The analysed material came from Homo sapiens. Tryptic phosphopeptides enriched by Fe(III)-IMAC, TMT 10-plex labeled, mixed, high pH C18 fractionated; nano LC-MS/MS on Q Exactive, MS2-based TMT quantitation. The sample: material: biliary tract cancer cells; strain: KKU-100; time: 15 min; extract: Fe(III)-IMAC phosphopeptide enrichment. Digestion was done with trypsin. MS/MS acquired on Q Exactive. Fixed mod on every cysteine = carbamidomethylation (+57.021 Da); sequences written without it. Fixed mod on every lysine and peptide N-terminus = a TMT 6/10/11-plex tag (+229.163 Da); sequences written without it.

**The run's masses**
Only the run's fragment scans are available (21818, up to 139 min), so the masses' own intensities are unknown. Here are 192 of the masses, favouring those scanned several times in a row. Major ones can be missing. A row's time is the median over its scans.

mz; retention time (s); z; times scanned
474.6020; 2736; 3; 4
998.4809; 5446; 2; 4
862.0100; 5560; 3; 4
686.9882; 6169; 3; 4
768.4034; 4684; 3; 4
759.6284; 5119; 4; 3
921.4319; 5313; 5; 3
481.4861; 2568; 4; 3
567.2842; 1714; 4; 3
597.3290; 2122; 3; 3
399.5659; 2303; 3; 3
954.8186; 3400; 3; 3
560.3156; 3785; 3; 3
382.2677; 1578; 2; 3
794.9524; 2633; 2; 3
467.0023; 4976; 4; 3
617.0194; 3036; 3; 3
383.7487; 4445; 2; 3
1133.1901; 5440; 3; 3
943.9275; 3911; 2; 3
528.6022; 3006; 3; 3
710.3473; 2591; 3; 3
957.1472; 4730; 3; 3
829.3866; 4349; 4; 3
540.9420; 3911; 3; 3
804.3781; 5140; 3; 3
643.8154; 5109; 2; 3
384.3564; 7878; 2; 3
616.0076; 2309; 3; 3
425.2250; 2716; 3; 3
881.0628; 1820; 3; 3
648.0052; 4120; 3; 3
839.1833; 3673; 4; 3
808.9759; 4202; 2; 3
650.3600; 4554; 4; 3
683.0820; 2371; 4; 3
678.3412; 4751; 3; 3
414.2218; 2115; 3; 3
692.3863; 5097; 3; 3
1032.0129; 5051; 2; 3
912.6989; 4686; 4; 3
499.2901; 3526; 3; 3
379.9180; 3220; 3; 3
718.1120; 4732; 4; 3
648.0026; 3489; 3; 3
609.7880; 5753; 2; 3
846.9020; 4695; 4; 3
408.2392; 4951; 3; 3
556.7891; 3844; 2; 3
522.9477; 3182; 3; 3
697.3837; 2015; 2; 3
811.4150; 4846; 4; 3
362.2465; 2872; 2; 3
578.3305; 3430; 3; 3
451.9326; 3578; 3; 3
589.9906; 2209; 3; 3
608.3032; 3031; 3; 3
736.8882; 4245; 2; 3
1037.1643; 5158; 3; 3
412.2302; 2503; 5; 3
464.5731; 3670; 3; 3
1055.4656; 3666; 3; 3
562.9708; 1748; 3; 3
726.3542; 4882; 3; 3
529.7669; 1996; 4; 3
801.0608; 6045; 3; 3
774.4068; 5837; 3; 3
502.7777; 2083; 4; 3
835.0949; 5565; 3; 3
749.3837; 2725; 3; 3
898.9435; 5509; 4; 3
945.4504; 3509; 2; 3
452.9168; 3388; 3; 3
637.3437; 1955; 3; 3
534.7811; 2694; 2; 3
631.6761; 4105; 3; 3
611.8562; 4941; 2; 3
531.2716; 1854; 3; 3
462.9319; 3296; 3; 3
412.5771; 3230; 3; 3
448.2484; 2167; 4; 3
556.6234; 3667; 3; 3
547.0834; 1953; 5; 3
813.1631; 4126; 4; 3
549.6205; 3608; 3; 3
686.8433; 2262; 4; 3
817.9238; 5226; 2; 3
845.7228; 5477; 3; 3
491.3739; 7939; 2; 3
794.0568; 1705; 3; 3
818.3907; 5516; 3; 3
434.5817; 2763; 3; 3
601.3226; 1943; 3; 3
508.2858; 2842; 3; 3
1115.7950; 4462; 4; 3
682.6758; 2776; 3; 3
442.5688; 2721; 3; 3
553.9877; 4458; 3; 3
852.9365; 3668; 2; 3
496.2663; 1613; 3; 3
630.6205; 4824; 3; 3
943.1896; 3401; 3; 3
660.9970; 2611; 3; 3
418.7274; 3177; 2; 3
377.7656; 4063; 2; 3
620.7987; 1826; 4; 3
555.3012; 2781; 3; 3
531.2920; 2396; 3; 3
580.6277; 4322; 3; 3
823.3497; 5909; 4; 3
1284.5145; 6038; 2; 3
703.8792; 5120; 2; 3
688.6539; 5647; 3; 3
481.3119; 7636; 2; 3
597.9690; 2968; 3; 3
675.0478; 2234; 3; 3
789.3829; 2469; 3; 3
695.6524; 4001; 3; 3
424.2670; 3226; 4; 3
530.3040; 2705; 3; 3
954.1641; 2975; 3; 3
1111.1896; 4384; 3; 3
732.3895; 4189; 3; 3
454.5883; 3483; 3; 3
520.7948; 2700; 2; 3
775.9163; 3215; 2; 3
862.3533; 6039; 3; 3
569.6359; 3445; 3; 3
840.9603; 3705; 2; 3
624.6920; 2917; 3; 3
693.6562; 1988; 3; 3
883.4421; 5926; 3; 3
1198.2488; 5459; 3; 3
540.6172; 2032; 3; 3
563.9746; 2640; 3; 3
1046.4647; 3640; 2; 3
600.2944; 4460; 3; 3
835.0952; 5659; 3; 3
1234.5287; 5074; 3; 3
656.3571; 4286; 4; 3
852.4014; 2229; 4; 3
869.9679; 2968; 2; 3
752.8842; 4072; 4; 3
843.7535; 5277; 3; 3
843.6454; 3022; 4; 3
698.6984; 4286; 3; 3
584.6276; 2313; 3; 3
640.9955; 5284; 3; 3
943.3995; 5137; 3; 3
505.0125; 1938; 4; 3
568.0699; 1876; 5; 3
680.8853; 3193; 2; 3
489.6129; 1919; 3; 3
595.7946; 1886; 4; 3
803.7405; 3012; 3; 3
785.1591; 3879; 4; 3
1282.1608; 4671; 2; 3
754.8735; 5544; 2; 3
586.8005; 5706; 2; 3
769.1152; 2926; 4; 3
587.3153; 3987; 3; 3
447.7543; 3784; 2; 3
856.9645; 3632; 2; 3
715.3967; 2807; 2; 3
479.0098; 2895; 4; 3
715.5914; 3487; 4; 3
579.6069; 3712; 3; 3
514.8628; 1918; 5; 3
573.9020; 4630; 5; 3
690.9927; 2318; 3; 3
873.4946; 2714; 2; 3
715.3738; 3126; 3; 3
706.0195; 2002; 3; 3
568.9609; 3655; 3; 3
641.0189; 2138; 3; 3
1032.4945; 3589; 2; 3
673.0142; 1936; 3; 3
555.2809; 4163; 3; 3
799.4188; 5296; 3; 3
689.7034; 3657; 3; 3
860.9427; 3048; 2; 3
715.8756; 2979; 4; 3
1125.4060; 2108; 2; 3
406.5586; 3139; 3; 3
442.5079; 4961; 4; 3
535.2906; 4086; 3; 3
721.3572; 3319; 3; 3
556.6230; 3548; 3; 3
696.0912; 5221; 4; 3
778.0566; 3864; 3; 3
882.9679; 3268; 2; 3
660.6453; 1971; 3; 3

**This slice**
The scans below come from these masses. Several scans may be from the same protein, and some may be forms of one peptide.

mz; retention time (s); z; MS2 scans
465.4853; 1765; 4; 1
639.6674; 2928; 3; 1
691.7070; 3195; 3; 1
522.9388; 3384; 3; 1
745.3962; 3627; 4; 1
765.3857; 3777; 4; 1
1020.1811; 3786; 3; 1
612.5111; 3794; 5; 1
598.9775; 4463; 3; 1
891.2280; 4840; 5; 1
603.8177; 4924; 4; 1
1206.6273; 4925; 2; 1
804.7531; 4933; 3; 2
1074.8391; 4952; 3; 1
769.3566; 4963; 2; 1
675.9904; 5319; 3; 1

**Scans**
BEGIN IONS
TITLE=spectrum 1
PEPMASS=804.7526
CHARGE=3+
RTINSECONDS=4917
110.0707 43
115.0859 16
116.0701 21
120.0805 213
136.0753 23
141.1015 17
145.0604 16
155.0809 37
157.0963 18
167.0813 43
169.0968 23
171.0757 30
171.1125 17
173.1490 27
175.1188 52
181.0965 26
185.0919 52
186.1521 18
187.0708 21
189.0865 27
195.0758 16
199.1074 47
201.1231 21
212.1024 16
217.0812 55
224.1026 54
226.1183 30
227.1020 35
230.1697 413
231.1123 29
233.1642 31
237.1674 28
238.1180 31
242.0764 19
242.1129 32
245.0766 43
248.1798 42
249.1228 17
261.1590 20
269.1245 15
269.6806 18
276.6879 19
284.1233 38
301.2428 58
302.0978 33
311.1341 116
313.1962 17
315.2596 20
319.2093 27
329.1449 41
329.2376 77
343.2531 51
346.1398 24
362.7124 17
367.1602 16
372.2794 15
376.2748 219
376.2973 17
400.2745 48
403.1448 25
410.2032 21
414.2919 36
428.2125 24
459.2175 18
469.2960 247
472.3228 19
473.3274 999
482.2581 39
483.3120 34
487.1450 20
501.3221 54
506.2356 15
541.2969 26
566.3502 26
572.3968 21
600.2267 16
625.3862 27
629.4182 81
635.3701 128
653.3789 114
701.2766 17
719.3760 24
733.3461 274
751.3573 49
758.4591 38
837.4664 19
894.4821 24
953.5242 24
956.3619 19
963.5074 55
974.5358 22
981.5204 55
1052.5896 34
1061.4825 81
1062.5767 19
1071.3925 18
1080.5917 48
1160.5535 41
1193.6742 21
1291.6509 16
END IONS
Marked peaks:
y2	473.3274
cleaved tag	230.1697
b5-H2O	733.3461
b3-H3PO4	469.2960
y1	376.2748
Imm-F	120.0805
b5-H3PO4	653.3789
b9-H2O	1061.4825
y4	629.4182
b1	329.2376
a1	301.2428
b9-H3PO4	981.5204
internal TD	217.0812
internal PSG-H2O	224.1026
internal PS	185.0919
b5	751.3573
b10-H3PO4	1080.5917
b2	400.2745
internal PS-H2O	167.0813
internal DE	245.0766
b10-H2O	1160.5535
internal SPSG	329.1449
y5	758.4591
internal DEG	302.0978
internal PSG	242.1129
internal LF-CO	233.1642
internal FT-H2O	231.1123
y2 2+	237.1674
internal TD-CO	189.0865
b4-H3PO4	566.3502
internal PSGSVL	541.2969
internal TDEG	403.1448
internal PSGSV	428.2125
b8-H3PO4	894.4821
y7	974.5358
b11-H3PO4	1193.6742
internal EG	187.0708
y3	572.3968
internal LF	261.1590
b7-H3PO4	837.4664
internal GV	157.0963
internal FT	249.1228
internal SG	145.0604
b11	1291.6509
a2	372.2794
ID: VAS[Phospho]PSPSGSVLFTDEGVPK
Match confidence: very high, 98%
Protein: Isoform 2 of NADH dehydrogenase [ubiquinone] flavoprotein 3, mitochondrial (NDUFV3, P56181-2)

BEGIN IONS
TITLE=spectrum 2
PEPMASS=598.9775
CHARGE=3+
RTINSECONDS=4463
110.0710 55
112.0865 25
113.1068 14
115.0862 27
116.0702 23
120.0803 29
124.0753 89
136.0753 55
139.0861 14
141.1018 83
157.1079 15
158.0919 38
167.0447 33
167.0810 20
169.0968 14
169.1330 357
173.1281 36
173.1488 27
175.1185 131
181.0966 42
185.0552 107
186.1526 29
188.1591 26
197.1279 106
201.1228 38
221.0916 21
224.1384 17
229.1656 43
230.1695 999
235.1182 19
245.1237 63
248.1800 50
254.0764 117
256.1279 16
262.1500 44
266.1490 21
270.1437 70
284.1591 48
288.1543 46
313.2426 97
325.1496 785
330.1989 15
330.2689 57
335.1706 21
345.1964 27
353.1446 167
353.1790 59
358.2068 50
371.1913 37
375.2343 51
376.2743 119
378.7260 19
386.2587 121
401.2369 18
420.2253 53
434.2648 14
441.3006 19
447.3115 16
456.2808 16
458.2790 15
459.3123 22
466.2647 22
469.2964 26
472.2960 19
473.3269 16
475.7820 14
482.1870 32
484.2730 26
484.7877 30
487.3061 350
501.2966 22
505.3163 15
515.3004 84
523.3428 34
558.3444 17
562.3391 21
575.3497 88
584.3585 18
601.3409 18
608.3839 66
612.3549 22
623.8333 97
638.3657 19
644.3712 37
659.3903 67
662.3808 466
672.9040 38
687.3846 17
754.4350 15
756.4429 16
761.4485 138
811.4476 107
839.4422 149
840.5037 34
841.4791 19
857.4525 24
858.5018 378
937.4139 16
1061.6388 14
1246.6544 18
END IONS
Marked peaks: no assignments
ID: unassigned

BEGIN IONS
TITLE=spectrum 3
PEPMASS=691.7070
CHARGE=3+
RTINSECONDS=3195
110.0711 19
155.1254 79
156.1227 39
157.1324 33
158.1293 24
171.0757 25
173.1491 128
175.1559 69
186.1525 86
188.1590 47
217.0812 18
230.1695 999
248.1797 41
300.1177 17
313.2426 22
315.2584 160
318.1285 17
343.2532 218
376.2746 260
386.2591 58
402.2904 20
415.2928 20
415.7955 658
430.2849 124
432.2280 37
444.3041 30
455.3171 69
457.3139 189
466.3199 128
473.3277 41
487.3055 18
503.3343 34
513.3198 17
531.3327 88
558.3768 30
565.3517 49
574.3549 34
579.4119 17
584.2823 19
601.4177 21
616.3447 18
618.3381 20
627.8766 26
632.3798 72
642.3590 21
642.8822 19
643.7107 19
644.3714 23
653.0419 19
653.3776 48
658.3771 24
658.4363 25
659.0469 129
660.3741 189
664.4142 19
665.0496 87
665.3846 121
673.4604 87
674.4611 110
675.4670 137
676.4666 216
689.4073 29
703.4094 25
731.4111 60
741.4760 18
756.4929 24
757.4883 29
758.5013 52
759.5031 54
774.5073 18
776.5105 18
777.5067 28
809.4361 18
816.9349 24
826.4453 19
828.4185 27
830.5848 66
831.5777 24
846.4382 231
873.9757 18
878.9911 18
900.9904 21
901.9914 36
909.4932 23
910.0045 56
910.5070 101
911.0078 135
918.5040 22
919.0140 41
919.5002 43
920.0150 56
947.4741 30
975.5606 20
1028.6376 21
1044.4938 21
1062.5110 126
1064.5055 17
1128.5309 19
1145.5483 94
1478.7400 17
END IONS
Marked peaks:
cleaved tag	230.1695
y3 2+	415.7955
y1	376.2746
b6	846.4382
b1	343.2532
y4-H3PO4 2+	457.3139
b4	660.3741
a1	315.2584
precursor-H3PO4 3+	659.0469
b8	1062.5110
b2	430.2849
b9-H3PO4	1145.5483
b3	531.3327
a4	632.3798
internal PK	455.3171
y3	830.5848
b5	731.4111
y6-H3PO4 2+	565.3517
a3	503.3343
y8-H3PO4 2+	658.3771
b4-H2O	642.3590
y5-H3PO4	1028.6376
b8-H2O	1044.4938
a2	402.2904
internal DT	217.0812
internal STE	318.1285
b3-H2O	513.3198
internal STE-H2O	300.1177
ID: LSTEADTDT[Phospho]PKK
Match confidence: very high, 98%
Protein: Histone-lysine N-methyltransferase SETD2 (SETD2, Q9BYW2)

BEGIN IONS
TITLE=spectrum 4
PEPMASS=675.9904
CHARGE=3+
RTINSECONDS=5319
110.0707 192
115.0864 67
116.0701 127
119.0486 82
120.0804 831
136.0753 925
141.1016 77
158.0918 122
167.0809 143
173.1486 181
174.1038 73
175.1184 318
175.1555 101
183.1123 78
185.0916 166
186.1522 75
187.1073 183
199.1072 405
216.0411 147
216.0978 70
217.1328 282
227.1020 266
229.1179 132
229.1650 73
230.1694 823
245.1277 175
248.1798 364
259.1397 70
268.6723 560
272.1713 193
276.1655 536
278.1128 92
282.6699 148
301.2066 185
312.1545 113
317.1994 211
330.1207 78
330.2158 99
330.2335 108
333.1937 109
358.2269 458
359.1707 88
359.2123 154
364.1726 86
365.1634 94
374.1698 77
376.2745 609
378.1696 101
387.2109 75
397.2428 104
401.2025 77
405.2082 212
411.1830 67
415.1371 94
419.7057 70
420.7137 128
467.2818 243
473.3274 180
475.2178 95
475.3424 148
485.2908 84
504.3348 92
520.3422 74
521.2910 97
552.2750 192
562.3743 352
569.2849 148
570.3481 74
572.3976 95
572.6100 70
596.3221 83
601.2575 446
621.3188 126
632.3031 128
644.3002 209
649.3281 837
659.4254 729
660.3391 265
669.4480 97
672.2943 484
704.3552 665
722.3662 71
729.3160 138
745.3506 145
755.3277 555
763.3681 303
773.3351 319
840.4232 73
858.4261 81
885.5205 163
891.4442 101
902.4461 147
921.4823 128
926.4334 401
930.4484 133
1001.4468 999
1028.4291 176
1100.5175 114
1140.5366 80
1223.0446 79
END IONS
Marked peaks:
b6	1001.4468
Imm-Y	136.0753
y5	649.3281
Imm-F	120.0804
cleaved tag	230.1694
b4-H2O	755.3277
y2	276.1655
b3	672.2943
b1	358.2269
b2	601.2575
y7	926.4334
b4	773.3351
y1	175.1184
y6	763.3681
internal PF-CO	217.1328
y3	405.2082
a3	644.3002
y4	552.2750
internal PF	245.1277
Imm-Y(ph)	216.0411
a4	745.3506
internal LD	229.1179
y5-NH3	632.3031
y1-NH3	158.0918
b7	1100.5175
a1	330.2335
internal PFET	475.2178
internal YN	278.1128
internal NPF	359.1707
y9	1140.5366
internal ATLD	401.2025
internal PFE	374.1698
y2-NH3	259.1397
ID: QY[Phospho]ATLDVYNPFETR
Match confidence: very high, 99%
Protein: Secretory carrier-associated membrane protein 3 (SCAMP3, O14828)

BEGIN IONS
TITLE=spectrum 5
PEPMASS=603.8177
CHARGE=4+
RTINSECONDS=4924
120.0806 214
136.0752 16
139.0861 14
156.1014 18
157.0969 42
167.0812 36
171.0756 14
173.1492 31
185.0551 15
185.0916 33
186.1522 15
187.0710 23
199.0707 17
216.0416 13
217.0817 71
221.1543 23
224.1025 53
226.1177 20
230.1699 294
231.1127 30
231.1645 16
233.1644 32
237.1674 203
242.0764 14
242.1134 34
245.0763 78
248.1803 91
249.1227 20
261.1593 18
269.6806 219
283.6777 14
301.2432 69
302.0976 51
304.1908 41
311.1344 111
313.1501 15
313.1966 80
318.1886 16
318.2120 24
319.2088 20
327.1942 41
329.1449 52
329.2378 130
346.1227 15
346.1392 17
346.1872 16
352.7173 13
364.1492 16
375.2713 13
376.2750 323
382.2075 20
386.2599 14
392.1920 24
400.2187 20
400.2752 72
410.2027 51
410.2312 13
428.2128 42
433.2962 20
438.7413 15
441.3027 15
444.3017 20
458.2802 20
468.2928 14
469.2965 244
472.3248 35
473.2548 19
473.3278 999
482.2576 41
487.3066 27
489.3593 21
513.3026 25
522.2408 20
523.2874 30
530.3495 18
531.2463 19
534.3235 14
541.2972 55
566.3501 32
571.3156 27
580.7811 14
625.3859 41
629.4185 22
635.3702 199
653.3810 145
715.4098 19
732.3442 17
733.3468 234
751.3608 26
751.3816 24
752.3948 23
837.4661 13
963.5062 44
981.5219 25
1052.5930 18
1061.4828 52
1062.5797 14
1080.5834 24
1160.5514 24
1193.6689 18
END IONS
The same neutral mass as scan 1, at another charge and at about the same time. The peaks in common include that scan's b1, b2, b5, y1, y2, y2 2+ and y4.
Marked peaks:
y2	473.3278
y1	376.2750
cleaved tag	230.1699
b3-H3PO4	469.2965
b5-H2O	733.3468
Imm-F	120.0806
y2 2+	237.1674
b5-H3PO4	653.3810
b1	329.2378
internal DE	245.0763
b2	400.2752
internal TD	217.0817
a1	301.2432
internal PSGSVL	541.2972
internal PSG-H2O	224.1025
internal SPSG	329.1449
b9-H2O	1061.4828
internal DEG	302.0976
internal GV	157.0969
internal PSGSV	428.2128
internal PS-H2O	167.0812
internal PSG	242.1134
internal PS	185.0916
b4-H3PO4	566.3501
internal LF-CO	233.1644
internal FT-H2O	231.1127
b5	751.3608
b9-H3PO4	981.5219
b10-H2O	1160.5514
b10-H3PO4	1080.5834
internal EG	187.0710
y4	629.4185
internal FT	249.1227
internal LF	261.1593
b11-H3PO4	1193.6689
internal TD-H2O	199.0707
internal FTD-H2O	346.1392
internal FTD	364.1492
internal TDE	346.1227
b7-H3PO4	837.4661
ID: VAS[Phospho]PSPSGSVLFTDEGVPK
Match confidence: high, 95%
Protein: Isoform 2 of NADH dehydrogenase [ubiquinone] flavoprotein 3, mitochondrial (NDUFV3, P56181-2)

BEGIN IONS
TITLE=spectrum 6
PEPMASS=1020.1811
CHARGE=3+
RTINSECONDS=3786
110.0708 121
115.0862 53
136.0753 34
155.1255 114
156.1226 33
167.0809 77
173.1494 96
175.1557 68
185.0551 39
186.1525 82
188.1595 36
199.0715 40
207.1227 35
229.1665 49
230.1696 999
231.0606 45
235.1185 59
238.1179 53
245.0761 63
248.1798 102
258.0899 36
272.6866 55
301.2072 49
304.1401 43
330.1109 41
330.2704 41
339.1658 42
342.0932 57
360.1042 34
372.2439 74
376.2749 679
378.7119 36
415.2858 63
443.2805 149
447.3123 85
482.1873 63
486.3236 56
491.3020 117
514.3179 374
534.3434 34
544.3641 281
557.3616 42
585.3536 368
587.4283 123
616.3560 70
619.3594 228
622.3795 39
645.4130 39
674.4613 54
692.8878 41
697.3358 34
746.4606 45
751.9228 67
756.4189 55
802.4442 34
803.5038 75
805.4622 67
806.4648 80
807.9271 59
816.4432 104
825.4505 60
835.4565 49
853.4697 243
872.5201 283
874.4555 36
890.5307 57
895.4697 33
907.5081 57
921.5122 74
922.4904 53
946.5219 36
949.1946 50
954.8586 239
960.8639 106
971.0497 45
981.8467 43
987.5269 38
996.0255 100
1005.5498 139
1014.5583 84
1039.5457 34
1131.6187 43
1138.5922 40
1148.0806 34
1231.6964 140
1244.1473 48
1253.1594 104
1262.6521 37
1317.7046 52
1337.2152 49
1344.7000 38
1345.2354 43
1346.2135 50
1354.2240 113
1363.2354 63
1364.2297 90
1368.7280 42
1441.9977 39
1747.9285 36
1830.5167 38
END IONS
Marked peaks:
cleaved tag	230.1696
y1	376.2749
b4-H3PO4	872.5201
y5	853.4697
y3	619.3594
y9-H3PO4	1231.6964
b1	587.4283
Imm-H	110.0708
y2	491.3020
b10-H3PO4 2+	816.4432
y15-H3PO4 2+	996.0255
b3	803.5038
b12-H3PO4 2+	921.5122
y9-H3PO4 2+	616.3560
b9-H3PO4 2+	751.9228
y4	756.4189
b2	674.4613
y6-H3PO4	922.4904
y5-H2O	835.4565
b13-H3PO4 2+	971.0497
precursor-H3PO4 3+	987.5269
y4 2+	378.7119
ID: KSES[Phospho]PFRETEPLVS[Phospho]PHQDK
Match confidence: moderate, 80%
Other possibilities: KSESPFRET[Phospho]EPLVS[Phospho]PHQDK - very low, 15%
The peaks do not settle the modification site.
Protein: Histone-lysine N-methyltransferase SETD2 (SETD2, Q9BYW2)

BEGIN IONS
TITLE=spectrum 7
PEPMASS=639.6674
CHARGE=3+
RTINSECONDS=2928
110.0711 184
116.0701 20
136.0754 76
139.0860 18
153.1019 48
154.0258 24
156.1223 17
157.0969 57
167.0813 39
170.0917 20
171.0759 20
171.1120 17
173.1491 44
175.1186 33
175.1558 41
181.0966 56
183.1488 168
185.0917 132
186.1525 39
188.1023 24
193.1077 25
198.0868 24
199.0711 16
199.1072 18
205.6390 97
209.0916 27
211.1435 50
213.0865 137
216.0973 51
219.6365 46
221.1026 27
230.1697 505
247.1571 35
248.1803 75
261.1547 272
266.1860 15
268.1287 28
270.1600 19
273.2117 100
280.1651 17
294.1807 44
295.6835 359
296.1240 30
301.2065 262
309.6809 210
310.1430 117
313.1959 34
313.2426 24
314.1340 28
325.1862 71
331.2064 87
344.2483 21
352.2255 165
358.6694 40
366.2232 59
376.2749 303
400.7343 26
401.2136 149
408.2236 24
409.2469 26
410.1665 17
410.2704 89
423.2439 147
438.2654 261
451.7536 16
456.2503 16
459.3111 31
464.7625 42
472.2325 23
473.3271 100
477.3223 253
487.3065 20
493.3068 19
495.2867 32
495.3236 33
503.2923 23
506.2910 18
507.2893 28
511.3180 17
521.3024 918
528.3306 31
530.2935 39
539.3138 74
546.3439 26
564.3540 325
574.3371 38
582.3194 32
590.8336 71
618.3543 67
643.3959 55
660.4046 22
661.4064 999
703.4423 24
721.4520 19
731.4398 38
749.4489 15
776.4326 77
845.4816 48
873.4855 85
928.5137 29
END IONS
Marked peaks:
y4	661.4064
b3-H3PO4	521.3024
cleaved tag	230.1697
y3	564.3540
y1	376.2749
b3-H3PO4 2+	261.1547
b1	301.2065
b2	438.2654
y2	477.3223
b4-H3PO4 2+	309.6809
Imm-H	110.0711
internal PL-CO	183.1488
b6-H3PO4 2+	423.2439
internal PD	213.0865
internal PS	185.0917
b3 2+	310.1430
a1	273.2117
a2	410.2704
y4 2+	331.2064
y6	873.4855
y5	776.4326
internal PLN	325.1862
b4-H3PO4	618.3543
b5-H3PO4 2+	366.2232
internal PS-CO	157.0969
internal TP-H2O	181.0966
y4-H2O	643.3959
internal NT	216.0973
internal PL	211.1435
b6-H3PO4	845.4816
b2 2+	219.6365
b4 2+	358.6694
internal PS-H2O	167.0813
b5-H3PO4	731.4398
y2-H2O	459.3111
internal TPD-H2O	296.1240
internal TPD	314.1340
y3-H2O	546.3439
internal NT-CO	188.1023
internal NT-H2O	198.0868
b6 2+	472.2325
internal TP	199.1072
internal TP-CO	171.1120
ID: AHT[Phospho]PLNTPDPSTK
Match confidence: very high, 99%
Protein: Histone-lysine N-methyltransferase SETD2 (SETD2, Q9BYW2)

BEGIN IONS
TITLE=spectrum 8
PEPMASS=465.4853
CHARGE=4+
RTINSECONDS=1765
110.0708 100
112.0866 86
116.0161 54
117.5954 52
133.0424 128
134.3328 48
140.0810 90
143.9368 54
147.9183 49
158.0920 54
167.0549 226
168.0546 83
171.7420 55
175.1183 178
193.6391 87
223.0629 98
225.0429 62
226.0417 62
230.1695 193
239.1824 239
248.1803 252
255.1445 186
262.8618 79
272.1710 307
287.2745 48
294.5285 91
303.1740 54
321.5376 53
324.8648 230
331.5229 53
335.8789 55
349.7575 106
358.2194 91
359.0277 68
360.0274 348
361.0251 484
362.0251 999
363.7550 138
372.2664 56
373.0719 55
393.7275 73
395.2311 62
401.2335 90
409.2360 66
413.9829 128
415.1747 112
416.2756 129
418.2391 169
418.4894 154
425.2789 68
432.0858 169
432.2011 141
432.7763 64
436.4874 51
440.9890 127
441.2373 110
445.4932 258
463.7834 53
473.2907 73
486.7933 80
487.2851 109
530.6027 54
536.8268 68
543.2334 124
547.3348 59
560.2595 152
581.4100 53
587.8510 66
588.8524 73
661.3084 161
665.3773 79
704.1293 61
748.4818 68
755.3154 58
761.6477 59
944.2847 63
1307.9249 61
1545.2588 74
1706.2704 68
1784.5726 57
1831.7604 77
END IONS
Marked peaks:
y2	272.1710
cleaved tag	230.1695
y2-NH3	255.1445
y1	175.1183
y5	661.3084
y4	560.2595
y3	432.2011
b2-NH3 2+	363.7550
Imm-C(cam)	133.0424
precursor-H3PO4 4+	440.9890
y4-NH3	543.2334
y3-NH3	415.1747
precursor-H3PO4 4+ isotope	441.2373
b1 2+	193.6391
Imm-R-NH3	112.0866
b4-H3PO4 2+	486.7933
b7-H3PO4 2+	665.3773
b2 2+	372.2664
y1-NH3	158.0920
ID: RKCS[Phospho]QTQCPR
Match confidence: very high, 99%
Protein: Protein PML (PML, P29590)

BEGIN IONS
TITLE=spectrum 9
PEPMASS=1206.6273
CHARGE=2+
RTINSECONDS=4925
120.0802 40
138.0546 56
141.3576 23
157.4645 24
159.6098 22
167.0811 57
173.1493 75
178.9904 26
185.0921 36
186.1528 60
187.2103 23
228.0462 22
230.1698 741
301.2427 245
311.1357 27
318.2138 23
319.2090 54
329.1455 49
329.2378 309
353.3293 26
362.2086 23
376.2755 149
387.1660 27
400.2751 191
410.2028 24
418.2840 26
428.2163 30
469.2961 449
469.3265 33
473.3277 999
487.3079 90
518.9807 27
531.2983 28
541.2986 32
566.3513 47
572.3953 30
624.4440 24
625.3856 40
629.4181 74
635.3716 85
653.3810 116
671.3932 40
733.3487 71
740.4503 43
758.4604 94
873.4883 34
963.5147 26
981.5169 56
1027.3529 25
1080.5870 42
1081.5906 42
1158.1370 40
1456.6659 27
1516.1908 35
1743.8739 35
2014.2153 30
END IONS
Same neutral mass as scan 5, at another charge and at about the same time. The peaks in common include scan 5's b1, b2, y1, y2 and y4.
Marked peaks:
y2	473.3277
cleaved tag	230.1698
b3-H3PO4	469.2961
b1	329.2378
a1	301.2427
b2	400.2751
y1	376.2755
b5-H3PO4	653.3810
y5	758.4604
y4	629.4181
b5-H2O	733.3487
internal PS-H2O	167.0811
b9-H3PO4	981.5169
internal SPSG	329.1455
b4-H3PO4	566.3513
y5-H2O	740.4503
b10-H3PO4 isotope	1081.5906
b10-H3PO4	1080.5870
Imm-F	120.0802
internal PS	185.0921
y6	873.4883
internal PSGSVL	541.2986
internal PSGSV	428.2163
y3	572.3953
internal LFT	362.2086
ID: VAS[Phospho]PSPSGSVLFTDEGVPK
Match confidence: moderate, 65%
Other possibilities: VASPSPSGS[Phospho]VLFTDEGVPK - very low, 15%; VASPSPS[Phospho]GSVLFTDEGVPK - very low, 10%; VASPS[Phospho]PSGSVLFTDEGVPK - very low, 5%
The peaks do not settle the modification site.
Protein: Isoform 2 of NADH dehydrogenase [ubiquinone] flavoprotein 3, mitochondrial (NDUFV3, P56181-2)

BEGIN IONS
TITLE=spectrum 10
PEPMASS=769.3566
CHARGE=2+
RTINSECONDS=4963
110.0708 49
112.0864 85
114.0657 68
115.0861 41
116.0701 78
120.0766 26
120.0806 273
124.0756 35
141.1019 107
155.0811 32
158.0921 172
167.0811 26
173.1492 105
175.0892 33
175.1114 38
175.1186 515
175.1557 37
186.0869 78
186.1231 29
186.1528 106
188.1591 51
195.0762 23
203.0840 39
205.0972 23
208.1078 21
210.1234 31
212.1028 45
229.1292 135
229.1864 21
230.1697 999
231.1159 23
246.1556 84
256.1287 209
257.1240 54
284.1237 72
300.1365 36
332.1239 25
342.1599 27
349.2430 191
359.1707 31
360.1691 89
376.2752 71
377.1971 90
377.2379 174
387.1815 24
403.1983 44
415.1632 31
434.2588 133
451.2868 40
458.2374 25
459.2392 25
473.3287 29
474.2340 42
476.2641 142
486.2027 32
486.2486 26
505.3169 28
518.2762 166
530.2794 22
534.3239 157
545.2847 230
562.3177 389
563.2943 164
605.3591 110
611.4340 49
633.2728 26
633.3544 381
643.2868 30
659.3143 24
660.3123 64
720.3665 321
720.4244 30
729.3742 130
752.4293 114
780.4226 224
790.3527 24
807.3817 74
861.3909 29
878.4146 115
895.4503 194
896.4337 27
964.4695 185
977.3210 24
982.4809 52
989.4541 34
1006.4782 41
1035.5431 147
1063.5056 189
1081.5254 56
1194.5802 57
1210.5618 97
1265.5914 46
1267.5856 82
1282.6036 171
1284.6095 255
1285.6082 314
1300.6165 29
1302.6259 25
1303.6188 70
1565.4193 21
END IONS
Marked peaks:
cleaved tag	230.1697
y1	175.1186
b3	562.3177
b4	633.3544
precursor-H3PO4 2+	720.3665
Imm-F	120.0806
b5	780.4226
b6	895.4503
a1	349.2430
y10-H3PO4	1063.5056
b7-H3PO4	964.4695
b1	377.2379
y1-NH3	158.0921
a3	534.3239
y4	476.2641
y2-NH3	229.1292
b2	434.2588
b6-NH3	878.4146
a5	752.4293
a4	605.3591
y3	377.1971
y3-NH3	360.1691
Imm-R-NH3	112.0864
y2	246.1556
internal GQ	186.0869
y7-H3PO4	807.3817
y6-H3PO4	660.3123
b9-H3PO4	1194.5802
internal GQA	257.1240
y9-H3PO4	1006.4782
internal MA	203.0840
internal MA-CO	175.0892
y4-NH3	459.2392
internal VM	231.1159
ID: FGQAFDS[Phospho]VMAR
Match confidence: very high, 99%
Protein: Tyrosine-protein kinase receptor TYRO3 (TYRO3, Q06418)

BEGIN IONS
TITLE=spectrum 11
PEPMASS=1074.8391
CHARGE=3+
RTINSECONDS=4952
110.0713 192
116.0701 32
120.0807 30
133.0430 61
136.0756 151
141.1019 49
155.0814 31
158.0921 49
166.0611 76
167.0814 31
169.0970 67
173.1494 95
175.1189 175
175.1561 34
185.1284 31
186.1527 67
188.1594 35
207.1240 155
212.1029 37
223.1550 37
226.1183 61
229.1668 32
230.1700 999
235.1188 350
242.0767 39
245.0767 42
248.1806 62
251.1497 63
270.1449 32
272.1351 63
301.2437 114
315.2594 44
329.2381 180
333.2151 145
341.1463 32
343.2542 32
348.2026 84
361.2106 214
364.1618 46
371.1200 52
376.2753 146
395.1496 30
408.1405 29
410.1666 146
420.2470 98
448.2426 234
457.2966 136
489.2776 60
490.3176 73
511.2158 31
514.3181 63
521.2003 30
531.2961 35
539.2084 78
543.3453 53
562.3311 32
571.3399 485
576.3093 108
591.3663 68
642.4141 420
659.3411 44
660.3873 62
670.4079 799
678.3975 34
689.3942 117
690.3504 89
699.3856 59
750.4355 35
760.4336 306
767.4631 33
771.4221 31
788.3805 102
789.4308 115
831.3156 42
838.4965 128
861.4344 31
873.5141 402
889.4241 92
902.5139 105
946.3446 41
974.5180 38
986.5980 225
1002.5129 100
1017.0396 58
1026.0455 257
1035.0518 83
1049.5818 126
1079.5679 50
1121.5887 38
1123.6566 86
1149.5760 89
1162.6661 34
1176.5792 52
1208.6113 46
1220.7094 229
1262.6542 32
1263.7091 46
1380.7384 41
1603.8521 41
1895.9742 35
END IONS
Marked peaks:
cleaved tag	230.1700
b5	670.4079
b4	571.3399
a5	642.4141
y8	873.5141
y7	760.4336
y11	1220.7094
y9	986.5980
Imm-H	110.0713
b1	329.2381
y1	175.1189
Imm-Y	136.0756
b2	457.2966
b7	838.4965
y6	689.3942
a1	301.2437
y5	576.3093
y10	1123.6566
internal PHL	348.2026
b3	514.3181
y2-NH3	272.1351
internal PAG	226.1183
Imm-C(cam)	133.0430
y4	489.2776
a4	543.3453
b10-H3PO4	1079.5679
y1-NH3	158.0921
b11-H3PO4	1208.6113
y12	1380.7384
b6-NH3	750.4355
b6	767.4631
y10 2+	562.3311
internal CPH	395.1496
internal DEY	408.1405
ID: VQGGVPAGS[Phospho]DEYEDECPHLIALSSLNR
Match confidence: high, 95%
Protein: Serine/threonine-protein kinase RIO2 (RIOK2, Q9BVS4)

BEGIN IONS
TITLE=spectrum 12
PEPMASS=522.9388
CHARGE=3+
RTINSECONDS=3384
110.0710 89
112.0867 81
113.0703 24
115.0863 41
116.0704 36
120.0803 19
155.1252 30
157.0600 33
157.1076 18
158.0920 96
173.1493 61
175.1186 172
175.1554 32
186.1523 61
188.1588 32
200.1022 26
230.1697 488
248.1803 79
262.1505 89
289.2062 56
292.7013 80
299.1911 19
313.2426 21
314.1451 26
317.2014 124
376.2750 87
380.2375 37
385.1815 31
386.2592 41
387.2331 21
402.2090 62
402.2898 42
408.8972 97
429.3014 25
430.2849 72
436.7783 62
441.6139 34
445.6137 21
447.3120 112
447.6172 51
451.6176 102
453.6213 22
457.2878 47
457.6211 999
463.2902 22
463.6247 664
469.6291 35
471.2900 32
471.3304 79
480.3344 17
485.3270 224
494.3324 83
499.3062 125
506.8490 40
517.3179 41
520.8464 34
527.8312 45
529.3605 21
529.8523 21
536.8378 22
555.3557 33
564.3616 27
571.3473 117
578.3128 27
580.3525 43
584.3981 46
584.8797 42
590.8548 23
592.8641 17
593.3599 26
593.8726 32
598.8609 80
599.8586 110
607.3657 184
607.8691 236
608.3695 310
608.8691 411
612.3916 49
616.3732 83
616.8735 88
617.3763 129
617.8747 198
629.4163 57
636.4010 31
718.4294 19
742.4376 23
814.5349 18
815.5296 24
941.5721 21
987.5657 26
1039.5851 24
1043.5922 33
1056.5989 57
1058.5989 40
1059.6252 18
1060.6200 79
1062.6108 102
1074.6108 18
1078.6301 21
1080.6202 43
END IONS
Marked peaks:
cleaved tag	230.1697
b5-H3PO4 2+	485.3270
y1	175.1186
b3-H3PO4	499.3062
b1	317.2014
y1-NH3	158.0920
y2	262.1505
Imm-R-NH3	112.0867
b2	430.2849
y6-H3PO4 2+	436.7783
y4-H3PO4	402.2090
a1	289.2062
b4-H3PO4	612.3916
a2	402.2898
y5-H3PO4 2+	380.2375
b6-H3PO4 2+	520.8464
y1-H2O	157.1076
ID: SLS[Phospho]LKAS[Phospho]SR
Match confidence: moderate, 75%
Other possibilities: SLS[Phospho]LKASS[Phospho]R - very low, 25%
The peaks do not settle the modification site.
Protein: Palmitoyltransferase ZDHHC8 (ZDHHC8, Q9ULC8)

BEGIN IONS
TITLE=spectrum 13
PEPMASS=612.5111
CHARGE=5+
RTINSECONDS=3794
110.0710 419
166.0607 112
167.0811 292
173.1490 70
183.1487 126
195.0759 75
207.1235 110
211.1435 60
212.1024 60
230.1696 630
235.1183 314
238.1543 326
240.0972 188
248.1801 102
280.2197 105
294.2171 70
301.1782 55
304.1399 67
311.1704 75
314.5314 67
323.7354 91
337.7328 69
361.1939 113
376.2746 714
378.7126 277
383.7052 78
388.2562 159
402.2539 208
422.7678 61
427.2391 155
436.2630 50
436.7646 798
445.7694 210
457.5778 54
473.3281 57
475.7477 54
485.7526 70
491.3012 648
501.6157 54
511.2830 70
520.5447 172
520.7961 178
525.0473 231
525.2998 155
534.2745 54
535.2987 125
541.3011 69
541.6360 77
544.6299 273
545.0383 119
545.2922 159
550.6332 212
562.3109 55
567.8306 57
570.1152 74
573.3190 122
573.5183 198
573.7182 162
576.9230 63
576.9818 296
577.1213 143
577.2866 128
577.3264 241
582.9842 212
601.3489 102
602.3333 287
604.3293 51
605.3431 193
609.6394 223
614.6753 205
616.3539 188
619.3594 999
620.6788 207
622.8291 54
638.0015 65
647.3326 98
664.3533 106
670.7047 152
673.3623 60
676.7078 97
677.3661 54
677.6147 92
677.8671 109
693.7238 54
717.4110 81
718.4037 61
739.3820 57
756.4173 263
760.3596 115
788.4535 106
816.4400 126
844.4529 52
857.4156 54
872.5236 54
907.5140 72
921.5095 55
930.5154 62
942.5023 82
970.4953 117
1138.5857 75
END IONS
Marked peaks:
y3	619.3594
b4-H3PO4 2+	436.7646
y1	376.2746
y2	491.3012
cleaved tag	230.1696
Imm-H	110.0710
internal PH	235.1183
y3-NH3	602.3333
y4 2+	378.7126
y4	756.4173
b11 3+	609.6394
b3 2+	402.2539
y9-H3PO4 2+	616.3539
y5 2+	427.2391
b10 3+	577.2866
internal PL-CO	183.1487
b10-H3PO4 2+	816.4400
b4	970.4953
internal PFRETE	760.3596
internal PH-CO	207.1235
y3-H2O	601.3489
b12 3+	647.3326
a4	942.5023
y7-H3PO4 2+	511.2830
b4 2+	485.7526
b1 2+	294.2171
b2 2+	337.7328
internal PL	211.1435
y8-H3PO4 2+	567.8306
y3-H2O 2+	301.1782
b12-H3PO4 2+	921.5095
b4-H3PO4	872.5236
b7 3+	457.5778
b5 2+	534.2745
ID: KSES[Phospho]PFRETEPLVS[Phospho]PHQDK
Match confidence: high, 95%
Protein: Histone-lysine N-methyltransferase SETD2 (SETD2, Q9BYW2)

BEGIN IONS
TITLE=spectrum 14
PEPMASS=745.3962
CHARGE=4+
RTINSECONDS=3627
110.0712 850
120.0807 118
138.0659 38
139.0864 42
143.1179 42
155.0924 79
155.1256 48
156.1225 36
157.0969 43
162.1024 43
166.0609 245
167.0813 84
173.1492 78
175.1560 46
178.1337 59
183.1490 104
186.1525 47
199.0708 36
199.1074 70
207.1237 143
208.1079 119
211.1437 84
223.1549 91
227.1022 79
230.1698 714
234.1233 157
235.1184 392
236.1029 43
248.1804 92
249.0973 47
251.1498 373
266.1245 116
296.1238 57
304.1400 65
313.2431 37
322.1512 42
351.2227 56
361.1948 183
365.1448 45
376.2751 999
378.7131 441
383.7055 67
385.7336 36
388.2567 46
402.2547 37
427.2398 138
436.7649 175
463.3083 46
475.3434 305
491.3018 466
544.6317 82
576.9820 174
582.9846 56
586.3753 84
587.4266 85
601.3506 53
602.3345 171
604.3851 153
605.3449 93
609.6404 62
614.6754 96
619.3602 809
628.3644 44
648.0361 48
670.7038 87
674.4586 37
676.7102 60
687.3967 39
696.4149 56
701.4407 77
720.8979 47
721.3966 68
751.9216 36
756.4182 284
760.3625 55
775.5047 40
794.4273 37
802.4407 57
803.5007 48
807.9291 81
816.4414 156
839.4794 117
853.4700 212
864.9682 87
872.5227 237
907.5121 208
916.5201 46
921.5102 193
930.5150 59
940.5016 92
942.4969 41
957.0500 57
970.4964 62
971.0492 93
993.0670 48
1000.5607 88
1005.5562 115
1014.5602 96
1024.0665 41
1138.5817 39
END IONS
Against scan 13, the neutral mass is about 79.96 Da lighter. The peaks in common include scan 13's b4, b11 3+, y1, y2, y3, y4, y4 2+ and y5 2+.
Marked peaks:
y1	376.2751
Imm-H	110.0712
y3	619.3602
cleaved tag	230.1698
y2	491.3018
y4 2+	378.7131
internal PH	235.1184
y4	756.4182
b4-H3PO4	872.5227
y5	853.4700
b12-H3PO4 2+	921.5102
b4-H3PO4 2+	436.7649
y3-NH3	602.3345
b10-H3PO4 2+	816.4414
internal PH-CO	207.1237
y5 2+	427.2398
Imm-F	120.0807
internal HQ	266.1245
internal PL-CO	183.1490
b14-H3PO4 2+	1014.5602
b13-H3PO4 2+	971.0492
y6	940.5016
b11-H3PO4 2+	864.9682
b1	587.4266
internal PL	211.1437
internal EP	227.1022
internal EP-CO	199.1074
internal SPH-H2O	304.1400
b4	970.4964
b11 3+	609.6404
internal PFRETE	760.3625
y3-H2O	601.3506
b3	803.5007
precursor-H3PO4 4+	720.8979
internal SPH	322.1512
a3	775.5047
b2	674.4586
b3 2+	402.2547
b9-H3PO4 2+	751.9216
ID: KSES[Phospho]PFRETEPLVSPHQDK
Match confidence: very high, 99%
Protein: Histone-lysine N-methyltransferase SETD2 (SETD2, Q9BYW2)

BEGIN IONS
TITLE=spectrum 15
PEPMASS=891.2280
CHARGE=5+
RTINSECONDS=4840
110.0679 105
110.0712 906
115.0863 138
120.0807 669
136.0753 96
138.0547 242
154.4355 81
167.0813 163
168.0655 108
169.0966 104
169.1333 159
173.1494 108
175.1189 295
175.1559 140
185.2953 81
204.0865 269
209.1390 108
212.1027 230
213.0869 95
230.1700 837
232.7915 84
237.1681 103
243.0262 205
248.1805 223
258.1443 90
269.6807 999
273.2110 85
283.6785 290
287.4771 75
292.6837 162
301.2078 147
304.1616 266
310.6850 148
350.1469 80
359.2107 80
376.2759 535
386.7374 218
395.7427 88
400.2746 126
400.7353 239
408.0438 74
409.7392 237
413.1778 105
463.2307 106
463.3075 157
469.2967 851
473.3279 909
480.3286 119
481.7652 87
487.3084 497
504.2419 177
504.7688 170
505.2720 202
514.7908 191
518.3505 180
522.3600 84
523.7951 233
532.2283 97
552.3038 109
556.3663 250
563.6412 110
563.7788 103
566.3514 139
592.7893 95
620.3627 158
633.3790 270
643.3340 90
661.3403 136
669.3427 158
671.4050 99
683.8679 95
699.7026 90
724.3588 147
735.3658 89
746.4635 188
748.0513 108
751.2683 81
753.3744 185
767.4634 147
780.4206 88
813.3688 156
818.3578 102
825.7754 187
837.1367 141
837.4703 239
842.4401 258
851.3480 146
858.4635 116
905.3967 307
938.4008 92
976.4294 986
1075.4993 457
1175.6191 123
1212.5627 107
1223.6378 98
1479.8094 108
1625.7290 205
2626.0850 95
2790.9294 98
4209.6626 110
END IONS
Marked peaks:
y10	976.4294
Imm-H	110.0712
b3-H2O	469.2967
cleaved tag	230.1700
Imm-F	120.0807
b3	487.3084
y11	1075.4993
y9	905.3967
y1	175.1189
y2	304.1616
b6-H2O 2+	400.7353
b6 2+	409.7392
b8 2+	523.7951
y16	1625.7290
b8-H2O 2+	514.7908
y4	504.2419
y16 2+	813.3688
b1	301.2078
b4-H2O	566.3514
b2	400.2746
b9 2+	552.3038
y12	1212.5627
internal PHLD	463.2307
y8	818.3578
b12-H3PO4 2+	683.8679
internal IGS	258.1443
a1	273.2110
ID: AVSPPHLDGPPS[Phospho]PRS[Phospho]PVIGSEVFLPNSN[Deamidated]HVASGAGEAEER picked at isotope +1
Match confidence: low, 50%
Other possibilities: AVSPPHLDGPPS[Phospho]PRS[Phospho]PVIGSEVFLPN[Deamidated]SNHVASGAGEAEER picked at isotope +1 - very low, 30%; AVSPPHLDGPPS[Phospho]PRS[Phospho]PVIGSEVFLPNSNHVASGAGEAEER picked at isotope +2 - very low, 5%
Either deamidation, or the instrument picked a heavier isotope.
Protein: Protein PML (PML, P29590)

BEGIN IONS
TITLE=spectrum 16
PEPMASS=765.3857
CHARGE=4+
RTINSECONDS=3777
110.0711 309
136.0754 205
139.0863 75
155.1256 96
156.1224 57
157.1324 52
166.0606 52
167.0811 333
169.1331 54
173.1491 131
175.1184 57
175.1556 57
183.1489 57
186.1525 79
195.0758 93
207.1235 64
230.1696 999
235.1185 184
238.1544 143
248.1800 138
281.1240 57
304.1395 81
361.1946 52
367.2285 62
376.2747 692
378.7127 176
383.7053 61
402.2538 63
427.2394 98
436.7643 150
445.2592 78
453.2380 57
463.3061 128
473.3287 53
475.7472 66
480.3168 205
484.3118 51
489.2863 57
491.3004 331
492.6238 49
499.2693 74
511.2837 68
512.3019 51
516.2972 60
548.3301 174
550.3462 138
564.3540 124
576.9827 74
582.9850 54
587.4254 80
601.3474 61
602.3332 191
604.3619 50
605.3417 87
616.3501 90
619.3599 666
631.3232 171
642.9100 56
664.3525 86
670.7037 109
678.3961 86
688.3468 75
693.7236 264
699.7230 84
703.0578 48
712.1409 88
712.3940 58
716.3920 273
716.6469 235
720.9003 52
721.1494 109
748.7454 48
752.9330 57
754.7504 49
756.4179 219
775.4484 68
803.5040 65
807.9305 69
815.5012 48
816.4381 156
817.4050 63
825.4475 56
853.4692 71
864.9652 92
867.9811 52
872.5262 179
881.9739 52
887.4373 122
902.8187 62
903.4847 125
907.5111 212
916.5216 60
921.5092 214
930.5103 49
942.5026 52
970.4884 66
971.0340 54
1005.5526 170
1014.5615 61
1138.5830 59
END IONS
The same neutral mass as scan 13, in a different charge state and at about the same time. Shared peaks include scan 13's b3 2+, y1, y2, y3, y4, y4 2+ and y5 2+.
Marked peaks:
cleaved tag	230.1696
y1	376.2747
y3	619.3599
y2	491.3004
Imm-H	110.0711
y4	756.4179
b12-H3PO4 2+	921.5092
y3-NH3	602.3332
b4-H3PO4	872.5262
y4 2+	378.7127
b10-H3PO4 2+	816.4381
b4-H3PO4 2+	436.7643
y5 2+	427.2394
b11-H3PO4 2+	864.9652
y9-H3PO4 2+	616.3501
b1	587.4254
y5	853.4692
y7-H3PO4 2+	511.2837
b3	803.5040
b3 2+	402.2538
y3-H2O	601.3474
b13-H3PO4 2+	971.0340
ID: KSES[Phospho]PFRETEPLVS[Phospho]PHQDK
Match confidence: very high, 98%
Protein: Histone-lysine N-methyltransferase SETD2 (SETD2, Q9BYW2)

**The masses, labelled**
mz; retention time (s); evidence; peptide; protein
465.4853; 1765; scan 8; RKCS[Phospho]QTQCPR; PML
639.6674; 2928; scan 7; AHT[Phospho]PLNTPDPSTK; SETD2
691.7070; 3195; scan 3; LSTEADTDT[Phospho]PKK; SETD2
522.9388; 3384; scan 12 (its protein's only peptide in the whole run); SLS[Phospho]LKAS[Phospho]SR (site uncertain); ZDHHC8 (rests on one peptide)
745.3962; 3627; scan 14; KSES[Phospho]PFRETEPLVSPHQDK; SETD2
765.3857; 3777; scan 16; KSES[Phospho]PFRETEPLVS[Phospho]PHQDK; SETD2
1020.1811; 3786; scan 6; KSES[Phospho]PFRETEPLVS[Phospho]PHQDK (site uncertain); SETD2
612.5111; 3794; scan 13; KSES[Phospho]PFRETEPLVS[Phospho]PHQDK; SETD2
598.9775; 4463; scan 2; unassigned; -
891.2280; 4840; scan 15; AVSPPHLDGPPS[Phospho]PRS[Phospho]PVIGSEVFLPNSN[Deamidated]HVASGAGEAEER picked at isotope +1 (uncertain); PML
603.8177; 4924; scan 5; VAS[Phospho]PSPSGSVLFTDEGVPK; NDUFV3
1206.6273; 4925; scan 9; VAS[Phospho]PSPSGSVLFTDEGVPK (site uncertain); NDUFV3
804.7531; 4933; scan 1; VAS[Phospho]PSPSGSVLFTDEGVPK; NDUFV3
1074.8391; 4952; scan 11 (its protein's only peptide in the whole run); VQGGVPAGS[Phospho]DEYEDECPHLIALSSLNR; RIOK2 (rests on one peptide)
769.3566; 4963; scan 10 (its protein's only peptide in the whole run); FGQAFDS[Phospho]VMAR; TYRO3 (rests on one peptide)
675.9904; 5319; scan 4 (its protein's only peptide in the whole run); QY[Phospho]ATLDVYNPFETR; SCAMP3 (rests on one peptide)

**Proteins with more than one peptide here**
- Scans 3, 6, 7, 13, 14 and 16: 3 peptides of Histone-lysine N-methyltransferase SETD2 (SETD2, Q9BYW2). These scans cover residues 741-759 and 1851-1875 of its 2564 residues.
- Scans 8 and 15: 2 peptides of Protein PML (PML, P29590). These scans cover residues 477-486 and 516-555 of its 882 residues.